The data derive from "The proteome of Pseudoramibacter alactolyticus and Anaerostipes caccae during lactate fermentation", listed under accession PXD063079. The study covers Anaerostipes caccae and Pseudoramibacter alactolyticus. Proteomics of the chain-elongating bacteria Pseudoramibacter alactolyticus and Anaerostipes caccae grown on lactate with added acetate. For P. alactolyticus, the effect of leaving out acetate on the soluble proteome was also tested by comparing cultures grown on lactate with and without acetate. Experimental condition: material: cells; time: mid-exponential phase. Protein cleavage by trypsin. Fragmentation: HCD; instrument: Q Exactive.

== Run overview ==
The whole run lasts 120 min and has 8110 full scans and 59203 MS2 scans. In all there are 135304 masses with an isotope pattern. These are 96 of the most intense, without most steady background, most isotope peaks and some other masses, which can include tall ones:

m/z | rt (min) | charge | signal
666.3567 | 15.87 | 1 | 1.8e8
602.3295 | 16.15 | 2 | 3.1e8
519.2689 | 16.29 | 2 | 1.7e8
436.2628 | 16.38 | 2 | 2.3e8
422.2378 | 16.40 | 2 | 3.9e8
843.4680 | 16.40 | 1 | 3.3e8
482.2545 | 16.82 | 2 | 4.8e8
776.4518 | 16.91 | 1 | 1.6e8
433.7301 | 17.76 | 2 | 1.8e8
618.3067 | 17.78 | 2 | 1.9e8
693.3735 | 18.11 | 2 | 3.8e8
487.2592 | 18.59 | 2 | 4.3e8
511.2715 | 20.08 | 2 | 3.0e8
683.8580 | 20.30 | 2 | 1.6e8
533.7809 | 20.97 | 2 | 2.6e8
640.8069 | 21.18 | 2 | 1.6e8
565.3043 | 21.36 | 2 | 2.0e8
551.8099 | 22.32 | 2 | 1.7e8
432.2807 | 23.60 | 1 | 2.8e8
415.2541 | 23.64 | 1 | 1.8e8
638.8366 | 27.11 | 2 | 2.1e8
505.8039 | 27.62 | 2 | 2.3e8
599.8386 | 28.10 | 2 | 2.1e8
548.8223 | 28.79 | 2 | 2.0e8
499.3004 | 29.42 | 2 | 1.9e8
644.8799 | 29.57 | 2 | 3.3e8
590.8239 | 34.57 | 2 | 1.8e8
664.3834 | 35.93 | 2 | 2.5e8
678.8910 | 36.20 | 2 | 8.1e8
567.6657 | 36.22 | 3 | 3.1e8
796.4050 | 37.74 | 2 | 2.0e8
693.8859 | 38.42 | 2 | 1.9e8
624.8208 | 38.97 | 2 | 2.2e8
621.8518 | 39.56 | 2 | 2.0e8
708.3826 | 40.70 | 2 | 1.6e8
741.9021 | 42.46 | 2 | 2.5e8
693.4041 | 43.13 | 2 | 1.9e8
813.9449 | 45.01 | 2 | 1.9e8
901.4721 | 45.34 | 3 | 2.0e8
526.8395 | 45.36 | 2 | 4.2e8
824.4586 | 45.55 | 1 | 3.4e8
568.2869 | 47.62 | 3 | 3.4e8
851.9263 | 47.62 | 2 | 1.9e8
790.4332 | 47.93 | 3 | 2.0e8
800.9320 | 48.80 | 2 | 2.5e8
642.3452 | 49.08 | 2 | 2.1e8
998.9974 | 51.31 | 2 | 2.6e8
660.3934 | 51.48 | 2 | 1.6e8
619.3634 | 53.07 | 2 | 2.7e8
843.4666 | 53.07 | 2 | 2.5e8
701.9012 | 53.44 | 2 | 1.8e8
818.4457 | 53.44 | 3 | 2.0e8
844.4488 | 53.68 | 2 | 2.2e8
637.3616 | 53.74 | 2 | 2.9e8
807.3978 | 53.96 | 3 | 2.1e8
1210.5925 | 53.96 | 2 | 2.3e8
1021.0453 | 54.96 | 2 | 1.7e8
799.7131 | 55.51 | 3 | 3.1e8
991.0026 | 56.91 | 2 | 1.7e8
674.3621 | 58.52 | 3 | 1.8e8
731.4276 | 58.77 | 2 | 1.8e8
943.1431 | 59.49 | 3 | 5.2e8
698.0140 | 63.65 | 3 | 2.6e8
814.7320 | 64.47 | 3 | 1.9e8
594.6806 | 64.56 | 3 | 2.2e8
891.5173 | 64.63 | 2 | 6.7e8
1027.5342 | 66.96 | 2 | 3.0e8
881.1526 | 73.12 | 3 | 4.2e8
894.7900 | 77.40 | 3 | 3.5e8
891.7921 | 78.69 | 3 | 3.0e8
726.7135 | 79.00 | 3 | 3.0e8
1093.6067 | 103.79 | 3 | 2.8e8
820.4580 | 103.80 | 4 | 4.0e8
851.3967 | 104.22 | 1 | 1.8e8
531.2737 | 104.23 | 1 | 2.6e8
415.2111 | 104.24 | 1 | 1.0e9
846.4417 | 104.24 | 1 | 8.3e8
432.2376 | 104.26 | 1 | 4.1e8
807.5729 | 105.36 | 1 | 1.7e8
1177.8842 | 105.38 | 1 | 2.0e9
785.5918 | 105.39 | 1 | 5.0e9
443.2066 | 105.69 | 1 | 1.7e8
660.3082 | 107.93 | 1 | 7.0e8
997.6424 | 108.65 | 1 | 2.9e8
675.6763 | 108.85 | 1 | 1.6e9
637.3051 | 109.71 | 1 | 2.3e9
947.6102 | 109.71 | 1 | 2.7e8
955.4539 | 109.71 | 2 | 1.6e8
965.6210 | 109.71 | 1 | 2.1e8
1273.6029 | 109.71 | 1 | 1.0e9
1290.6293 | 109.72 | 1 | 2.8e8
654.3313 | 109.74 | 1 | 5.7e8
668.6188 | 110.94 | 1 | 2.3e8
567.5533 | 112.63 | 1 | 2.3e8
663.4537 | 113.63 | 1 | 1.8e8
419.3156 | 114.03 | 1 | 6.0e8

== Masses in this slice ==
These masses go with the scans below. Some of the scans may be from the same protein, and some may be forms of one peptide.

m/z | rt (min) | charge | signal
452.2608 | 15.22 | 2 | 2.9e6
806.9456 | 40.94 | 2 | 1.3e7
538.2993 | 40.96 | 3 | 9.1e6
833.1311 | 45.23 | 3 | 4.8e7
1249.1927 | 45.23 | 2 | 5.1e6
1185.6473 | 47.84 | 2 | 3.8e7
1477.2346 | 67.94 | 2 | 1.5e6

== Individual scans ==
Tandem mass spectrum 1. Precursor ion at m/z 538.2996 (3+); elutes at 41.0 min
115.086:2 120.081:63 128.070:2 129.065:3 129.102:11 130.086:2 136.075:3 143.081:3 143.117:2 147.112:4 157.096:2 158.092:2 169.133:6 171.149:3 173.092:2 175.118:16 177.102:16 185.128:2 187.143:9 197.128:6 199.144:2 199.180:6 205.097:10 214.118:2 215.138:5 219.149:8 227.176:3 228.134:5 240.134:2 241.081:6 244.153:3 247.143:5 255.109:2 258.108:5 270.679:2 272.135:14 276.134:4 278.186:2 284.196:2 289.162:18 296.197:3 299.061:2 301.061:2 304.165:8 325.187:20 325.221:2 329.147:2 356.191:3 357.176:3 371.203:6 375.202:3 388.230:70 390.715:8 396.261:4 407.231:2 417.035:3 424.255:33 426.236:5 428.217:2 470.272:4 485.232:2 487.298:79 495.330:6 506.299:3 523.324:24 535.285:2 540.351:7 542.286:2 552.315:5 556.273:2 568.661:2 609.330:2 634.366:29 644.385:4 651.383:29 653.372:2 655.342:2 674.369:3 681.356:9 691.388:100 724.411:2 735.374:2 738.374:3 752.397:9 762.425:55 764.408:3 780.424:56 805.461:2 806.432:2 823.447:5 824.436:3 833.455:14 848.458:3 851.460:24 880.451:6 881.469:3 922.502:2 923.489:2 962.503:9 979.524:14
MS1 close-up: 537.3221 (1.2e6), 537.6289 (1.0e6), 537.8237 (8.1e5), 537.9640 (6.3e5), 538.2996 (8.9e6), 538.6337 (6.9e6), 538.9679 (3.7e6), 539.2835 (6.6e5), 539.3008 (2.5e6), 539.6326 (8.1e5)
Peak assignments: 115.086 [int AA-CO]; 120.081 [Imm-F]; 129.065 [int AG]; 143.081 [int AA]; 158.092 [y1-NH3+]; 169.133 [a2+]; 171.149 [int VV-CO]; 175.118 [y1+]; 177.102 [int GF-CO]; 197.128 [b2+]; 199.144 [int VV]; 205.097 [int GF]; 214.118 [int VN]; 219.149 [int FV-CO]; 228.134 [int VQ]; 244.153 [y4++]; 247.143 [int FV]; 258.108 [int QE]; 272.135 [y2-NH3+]; 276.134 [int AGF]; 278.186 [b3-H2O+]; 289.162 [y2+]; 296.197 [b3+]; 304.165 [int GFV]; 325.187 [int PVQ]; 329.147 [int QEA]; 356.191 [int QVQ]; 357.176 [int VQE]; 371.203 [y3-NH3+]; 375.202 [int AGFV]; 388.230 [y3+]; 396.261 [a4+]; 407.231 [b4-NH3+]; 424.255 [b4+]; 470.272 [y4-NH3+]; 485.232 [int QVQE]; 487.298 [y4+]; 495.330 [a5+]; 506.299 [b5-NH3+]; 523.324 [b5+]; 552.315 [int PVQVQ]; 634.366 [y5+]; 651.383 [b6+]; 681.356 [int PVQVQE]; 691.388 [y6+]; 762.425 [y7+]; 780.424 [b7+]; 833.455 [y8+]; 851.460 [b8+]; 922.502 [b9+]; 962.503 [y9+]; 979.524 [b10+]
Ranked matches:
1) VPVQVQEAAGFVVNR (99%)
From: 3-hydroxybutyryl-CoA dehydrogenase (HMP0721_1665, E6MHW0)

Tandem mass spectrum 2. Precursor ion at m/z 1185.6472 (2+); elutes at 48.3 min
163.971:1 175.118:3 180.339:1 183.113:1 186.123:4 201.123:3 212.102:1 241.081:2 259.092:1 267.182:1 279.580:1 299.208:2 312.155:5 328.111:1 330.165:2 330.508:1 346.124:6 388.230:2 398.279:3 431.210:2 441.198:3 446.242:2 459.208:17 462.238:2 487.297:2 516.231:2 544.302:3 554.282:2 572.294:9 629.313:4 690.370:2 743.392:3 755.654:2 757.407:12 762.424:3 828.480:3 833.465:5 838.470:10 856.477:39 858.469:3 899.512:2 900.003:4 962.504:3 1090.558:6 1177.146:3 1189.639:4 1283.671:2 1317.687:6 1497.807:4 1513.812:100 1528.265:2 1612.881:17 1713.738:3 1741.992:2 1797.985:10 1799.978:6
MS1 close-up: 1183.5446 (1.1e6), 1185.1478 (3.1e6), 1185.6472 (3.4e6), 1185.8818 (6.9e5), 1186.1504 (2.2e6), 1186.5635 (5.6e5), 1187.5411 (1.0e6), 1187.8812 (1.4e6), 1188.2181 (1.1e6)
Peak assignments: 175.118 [y1+]; 183.113 [b2-H2O+]; 186.123 [int GK]; 201.123 [b2+]; 241.081 [int EE-H2O]; 259.092 [int EE]; 299.208 [int IGK]; 312.155 [b3-H2O+]; 328.111 [int SEE-H2O]; 330.165 [b3+]; 346.124 [int SEE]; 388.230 [y3+]; 431.210 [a4+]; 441.198 [b4-H2O+]; 459.208 [b4+]; 487.297 [y4+]; 554.282 [b5-H2O+]; 572.294 [b5+]; 629.313 [b6+]; 757.407 [b7+]; 762.424 [y7+]; 828.480 [a8+]; 833.465 [y8+]; 838.470 [b8-H2O+]; 856.477 [b8+]; 962.504 [y9+]; 1090.558 [y10+]; 1189.639 [y11+]; 1317.687 [y12+]; 1513.812 [y14+]; 1612.881 [y15+]; 1797.985 [y17+]
Ranked matches:
1) ISEEIGKVPVQVQEAAGFVVNR via the M+1 peak (99%)
From: 3-hydroxybutyryl-CoA dehydrogenase (HMP0721_1665, E6MHW0)

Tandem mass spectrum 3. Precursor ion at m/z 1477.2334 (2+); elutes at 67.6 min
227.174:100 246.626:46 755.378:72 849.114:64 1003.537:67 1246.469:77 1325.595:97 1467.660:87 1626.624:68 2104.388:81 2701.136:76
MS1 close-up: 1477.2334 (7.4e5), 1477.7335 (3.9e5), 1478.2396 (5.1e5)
Peak assignments: 227.174 [b2+]; 1325.595 [y13+]; 1467.660 [y15+]
Ranked matches:
1) ILVPMINEGIEIYAAGTASAEDIDTAM(ox)K via the M+1 peak (55%)
2) other (45%)
From: 3-hydroxybutyryl-CoA dehydrogenase (HMP0721_1665, E6MHW0), if the peptide is right

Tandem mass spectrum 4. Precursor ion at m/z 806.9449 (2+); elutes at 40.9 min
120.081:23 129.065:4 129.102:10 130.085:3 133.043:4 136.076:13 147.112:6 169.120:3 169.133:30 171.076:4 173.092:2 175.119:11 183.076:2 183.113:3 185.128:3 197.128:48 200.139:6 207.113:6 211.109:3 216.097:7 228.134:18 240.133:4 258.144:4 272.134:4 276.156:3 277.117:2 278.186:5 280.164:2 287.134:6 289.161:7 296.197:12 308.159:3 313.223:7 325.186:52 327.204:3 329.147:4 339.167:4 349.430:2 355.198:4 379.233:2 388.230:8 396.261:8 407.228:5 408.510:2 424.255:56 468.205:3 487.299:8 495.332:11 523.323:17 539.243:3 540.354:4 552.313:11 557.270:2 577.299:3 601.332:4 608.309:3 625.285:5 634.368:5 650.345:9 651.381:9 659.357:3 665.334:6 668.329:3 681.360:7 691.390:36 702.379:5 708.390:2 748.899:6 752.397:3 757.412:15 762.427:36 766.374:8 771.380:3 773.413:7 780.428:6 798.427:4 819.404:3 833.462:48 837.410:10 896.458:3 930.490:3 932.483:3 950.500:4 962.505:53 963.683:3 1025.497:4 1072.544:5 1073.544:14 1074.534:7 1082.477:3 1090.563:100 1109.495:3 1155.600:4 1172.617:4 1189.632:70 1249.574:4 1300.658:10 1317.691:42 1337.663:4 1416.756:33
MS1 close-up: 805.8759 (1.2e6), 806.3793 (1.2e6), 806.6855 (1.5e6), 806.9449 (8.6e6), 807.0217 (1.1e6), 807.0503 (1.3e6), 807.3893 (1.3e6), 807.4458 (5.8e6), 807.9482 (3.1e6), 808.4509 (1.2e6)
The same neutral mass as scan 1, at another charge and at about the same time. The peaks in common include that scan's y2+, y3+, y4+, y5+, y6+, y7+, y8+ and y9+.
Peak assignments: 120.081 [Imm-F]; 129.065 [int AG]; 169.133 [a2+]; 175.119 [y1+]; 197.128 [b2+]; 200.139 [int VQ-CO]; 228.134 [int VQ]; 272.134 [y2-NH3+]; 278.186 [b3-H2O+]; 289.161 [y2+]; 296.197 [b3+]; 325.186 [int PVQ]; 327.204 [int VQV]; 329.147 [int QEA]; 388.230 [y3+]; 396.261 [a4+]; 407.228 [b4-NH3+]; 424.255 [b4+]; 487.299 [y4+]; 495.332 [a5+]; 523.323 [b5+]; 552.313 [int PVQVQ]; 634.368 [y5+]; 650.345 [y12-H2O++]; 651.381 [b6+]; 681.360 [int PVQVQE]; 691.390 [y6+]; 748.899 [y14-NH3++]; 757.412 [y14++]; 762.427 [y7+]; 780.428 [b7+]; 798.427 [precursor-NH3++]; 833.462 [y8+]; 962.505 [y9+]; 1072.544 [y10-H2O+]; 1073.544 [y10-NH3+]; 1090.563 [y10+]; 1172.617 [y11-NH3+]; 1189.632 [y11+]; 1300.658 [y12-NH3+]; 1317.691 [y12+]; 1416.756 [y13+]
Ranked matches:
1) VPVQVQEAAGFVVNR (99%)
From: 3-hydroxybutyryl-CoA dehydrogenase (HMP0721_1665, E6MHW0)

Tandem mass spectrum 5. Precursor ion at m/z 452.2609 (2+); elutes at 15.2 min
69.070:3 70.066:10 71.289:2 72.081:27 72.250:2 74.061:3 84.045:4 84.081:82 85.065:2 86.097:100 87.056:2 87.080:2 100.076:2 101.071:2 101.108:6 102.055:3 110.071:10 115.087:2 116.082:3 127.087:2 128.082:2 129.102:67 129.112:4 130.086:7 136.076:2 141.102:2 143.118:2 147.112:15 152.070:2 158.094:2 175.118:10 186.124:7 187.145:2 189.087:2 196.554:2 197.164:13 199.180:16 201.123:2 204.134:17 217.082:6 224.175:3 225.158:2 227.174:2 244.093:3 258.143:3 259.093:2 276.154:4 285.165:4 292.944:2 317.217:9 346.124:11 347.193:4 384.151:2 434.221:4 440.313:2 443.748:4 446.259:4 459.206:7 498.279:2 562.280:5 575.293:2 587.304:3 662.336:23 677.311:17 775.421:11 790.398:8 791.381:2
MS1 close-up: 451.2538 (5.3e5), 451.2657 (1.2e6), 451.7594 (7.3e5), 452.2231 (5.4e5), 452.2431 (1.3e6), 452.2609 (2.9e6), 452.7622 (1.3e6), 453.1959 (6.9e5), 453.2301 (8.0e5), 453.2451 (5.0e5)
Peak assignments: 84.045 [Imm-E-H2O]; 84.081 [Imm-K-NH3]; 86.097 [Imm-L/I]; 101.108 [a1+]; 102.055 [Imm-E]; 129.102 [y1-H2O+]; 130.086 [y1-NH3+]; 147.112 [y1+]; 186.124 [y2-H2O+]; 204.134 [y2+]; 224.175 [b2-H2O+]; 225.158 [b2-NH3+]; 317.217 [y3+]; 346.124 [int SEE]; 443.748 [precursor-NH3++]; 446.259 [y4+]; 459.206 [int ISEE]; 575.293 [y5+]; 587.304 [b5+]; 662.336 [y6+]; 775.421 [y7+]
Ranked matches:
1) KISEEIGK (99%)
From: 3-hydroxybutyryl-CoA dehydrogenase (HMP0721_1665, E6MHW0)

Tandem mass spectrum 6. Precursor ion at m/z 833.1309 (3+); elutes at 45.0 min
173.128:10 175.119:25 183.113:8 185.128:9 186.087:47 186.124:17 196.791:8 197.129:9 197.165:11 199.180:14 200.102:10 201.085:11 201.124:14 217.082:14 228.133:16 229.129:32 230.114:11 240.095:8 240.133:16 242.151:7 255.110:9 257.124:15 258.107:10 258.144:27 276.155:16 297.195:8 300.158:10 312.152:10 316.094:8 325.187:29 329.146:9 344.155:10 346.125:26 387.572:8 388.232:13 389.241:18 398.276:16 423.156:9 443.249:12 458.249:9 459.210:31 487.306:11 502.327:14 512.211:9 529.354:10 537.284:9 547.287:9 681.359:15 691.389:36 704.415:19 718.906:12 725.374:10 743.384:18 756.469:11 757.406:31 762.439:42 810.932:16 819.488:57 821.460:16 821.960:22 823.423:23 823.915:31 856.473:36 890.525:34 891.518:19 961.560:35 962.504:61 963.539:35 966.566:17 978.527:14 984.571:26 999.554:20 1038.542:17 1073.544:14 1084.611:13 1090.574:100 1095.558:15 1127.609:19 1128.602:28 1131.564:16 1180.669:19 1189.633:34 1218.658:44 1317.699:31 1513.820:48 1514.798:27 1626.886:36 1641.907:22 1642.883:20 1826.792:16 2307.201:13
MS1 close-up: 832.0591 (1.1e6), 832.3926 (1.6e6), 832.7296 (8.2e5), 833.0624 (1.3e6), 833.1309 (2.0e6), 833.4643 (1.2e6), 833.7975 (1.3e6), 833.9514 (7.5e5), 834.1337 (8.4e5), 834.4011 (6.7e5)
Compared with scan 1, this peptide measures about 884.49 Da heavier. Shared peaks include scan 1's y1+, y3+, y4+, y6+, y7+ and y9+.
Peak assignments: 175.119 [y1+]; 200.102 [int AAG]; 300.158 [int EIG]; 325.187 [int PVQ]; 329.146 [int QEA]; 346.125 [int SEE]; 388.232 [y3+]; 398.276 [int IGKV]; 443.249 [b8++]; 459.210 [int ISEE]; 487.306 [y4+]; 681.359 [int PVQVQE]; 691.389 [y6+]; 704.415 [b13++]; 757.406 [b7+]; 762.439 [y7+]; 962.504 [y9+]; 966.566 [b9-H2O+]; 984.571 [b9+]; 1073.544 [y10-NH3+]; 1090.574 [y10+]; 1128.602 [y21++]; 1189.633 [y11+]; 1317.699 [y12+]; 1513.820 [y14+]
Ranked matches:
1) KISEEIGKVPVQVQEAAGFVVNR (99%)
From: 3-hydroxybutyryl-CoA dehydrogenase (HMP0721_1665, E6MHW0)

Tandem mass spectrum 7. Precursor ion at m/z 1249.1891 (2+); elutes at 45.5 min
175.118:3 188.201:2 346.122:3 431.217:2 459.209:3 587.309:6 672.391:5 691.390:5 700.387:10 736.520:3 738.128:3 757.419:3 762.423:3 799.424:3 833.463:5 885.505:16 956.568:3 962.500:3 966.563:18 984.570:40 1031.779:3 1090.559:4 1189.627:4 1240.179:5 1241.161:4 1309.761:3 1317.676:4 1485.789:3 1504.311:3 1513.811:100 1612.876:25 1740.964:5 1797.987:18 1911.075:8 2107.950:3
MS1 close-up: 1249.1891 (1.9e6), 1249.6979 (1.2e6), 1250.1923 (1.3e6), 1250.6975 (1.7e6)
The same neutral mass as scan 6, at another charge and at about the same time. Recurring here: that scan's y1+, y6+, y7+, y9+, y10+, y11+, y12+ and y14+.
Peak assignments: 175.118 [y1+]; 346.122 [int SEE]; 459.209 [int ISEE]; 587.309 [b5+]; 672.391 [a6+]; 691.390 [y6+]; 700.387 [b6+]; 757.419 [b7+]; 762.423 [y7+]; 833.463 [y8+]; 885.505 [b8+]; 962.500 [y9+]; 966.563 [b9-H2O+]; 984.570 [b9+]; 1090.559 [y10+]; 1189.627 [y11+]; 1240.179 [precursor-H2O++]; 1317.676 [y12+]; 1513.811 [y14+]; 1612.876 [y15+]; 1740.964 [y16+]; 1797.987 [y17+]; 1911.075 [y18+]
Ranked matches:
1) KISEEIGKVPVQVQEAAGFVVNR (99%)
From: 3-hydroxybutyryl-CoA dehydrogenase (HMP0721_1665, E6MHW0)

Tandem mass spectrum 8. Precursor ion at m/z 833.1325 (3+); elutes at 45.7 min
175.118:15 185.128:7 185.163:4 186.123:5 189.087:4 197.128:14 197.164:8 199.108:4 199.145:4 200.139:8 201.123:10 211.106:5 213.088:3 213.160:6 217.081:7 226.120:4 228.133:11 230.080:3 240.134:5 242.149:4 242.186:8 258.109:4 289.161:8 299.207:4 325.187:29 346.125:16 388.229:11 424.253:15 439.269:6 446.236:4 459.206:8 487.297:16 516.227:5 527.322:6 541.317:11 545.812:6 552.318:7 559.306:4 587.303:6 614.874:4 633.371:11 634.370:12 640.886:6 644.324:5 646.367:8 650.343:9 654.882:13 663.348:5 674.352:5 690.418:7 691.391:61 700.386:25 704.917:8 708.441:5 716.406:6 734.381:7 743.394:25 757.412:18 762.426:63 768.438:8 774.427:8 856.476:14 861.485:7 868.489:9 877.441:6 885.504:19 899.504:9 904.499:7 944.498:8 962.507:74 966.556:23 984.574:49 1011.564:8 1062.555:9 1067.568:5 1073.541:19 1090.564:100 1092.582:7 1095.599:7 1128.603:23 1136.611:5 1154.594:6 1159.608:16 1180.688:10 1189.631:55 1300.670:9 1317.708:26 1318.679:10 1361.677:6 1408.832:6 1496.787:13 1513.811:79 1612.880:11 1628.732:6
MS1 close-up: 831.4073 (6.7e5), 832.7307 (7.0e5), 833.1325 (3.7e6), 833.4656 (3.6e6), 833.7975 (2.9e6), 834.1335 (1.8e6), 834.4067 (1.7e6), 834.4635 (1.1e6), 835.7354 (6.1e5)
Same precursor as scan 6. The peaks in common include that scan's y4+, y6+, y7+, y9+, y10+, y11+, y14+ and y21++.
Peak assignments: 175.118 [y1+]; 186.123 [int GK]; 189.087 [int SE-CO]; 197.128 [int VP]; 199.145 [int VV]; 200.139 [int VQ-CO]; 201.123 [int IS]; 217.081 [int SE]; 228.133 [int VQ]; 242.186 [b2+]; 258.109 [int QE]; 289.161 [y2+]; 299.207 [int IGK]; 325.187 [int PVQ]; 346.125 [int SEE]; 388.229 [y3+]; 424.253 [int VPVQ]; 459.206 [int ISEE]; 487.297 [y4+]; 541.317 [b10++]; 552.318 [int PVQVQ]; 559.306 [a5+]; 587.303 [b5+]; 634.370 [y5+]; 646.367 [b12-NH3++]; 650.343 [y12-H2O++]; 654.882 [b12++]; 691.391 [y6+]; 700.386 [b6+]; 757.412 [b7+]; 762.426 [y7+]; 768.438 [b14++]; 868.489 [b16++]; 885.504 [b8+]; 899.504 [y17++]; 944.498 [y9-H2O+]; 962.507 [y9+]; 966.556 [b9-H2O+]; 984.574 [b9+]; 1011.564 [y19-H2O++]; 1073.541 [y10-NH3+]; 1090.564 [y10+]; 1128.603 [y21++]; 1180.688 [b11+]; 1189.631 [y11+]; 1300.670 [y12-NH3+]; 1496.787 [y14-NH3+]; 1513.811 [y14+]; 1612.880 [y15+]
Ranked matches:
1) KISEEIGKVPVQVQEAAGFVVNR (99%)
From: 3-hydroxybutyryl-CoA dehydrogenase (HMP0721_1665, E6MHW0)

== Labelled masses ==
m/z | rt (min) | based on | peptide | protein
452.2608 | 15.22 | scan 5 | KISEEIGK | 3-hydroxybutyryl-CoA dehydrogenase (E6MHW0)
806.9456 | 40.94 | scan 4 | VPVQVQEAAGFVVNR | 3-hydroxybutyryl-CoA dehydrogenase (E6MHW0)
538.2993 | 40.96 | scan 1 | VPVQVQEAAGFVVNR | 3-hydroxybutyryl-CoA dehydrogenase (E6MHW0)
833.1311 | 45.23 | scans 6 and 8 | KISEEIGKVPVQVQEAAGFVVNR | 3-hydroxybutyryl-CoA dehydrogenase (E6MHW0)
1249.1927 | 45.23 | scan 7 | KISEEIGKVPVQVQEAAGFVVNR | 3-hydroxybutyryl-CoA dehydrogenase (E6MHW0)
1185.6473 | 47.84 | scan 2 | ISEEIGKVPVQVQEAAGFVVNR via the M+1 peak | 3-hydroxybutyryl-CoA dehydrogenase (E6MHW0)
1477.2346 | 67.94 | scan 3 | ILVPMINEGIEIYAAGTASAEDIDTAM(ox)K via the M+1 peak (uncertain) | 3-hydroxybutyryl-CoA dehydrogenase (E6MHW0), if the peptide is right

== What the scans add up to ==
- Scans 1, 2, 4, 5, 6, 7 and 8: 4 peptides of 3-hydroxybutyryl-CoA dehydrogenase (HMP0721_1665, E6MHW0). These scans cover residues 166-188 of its 281 residues. Scan 3 may belong here too.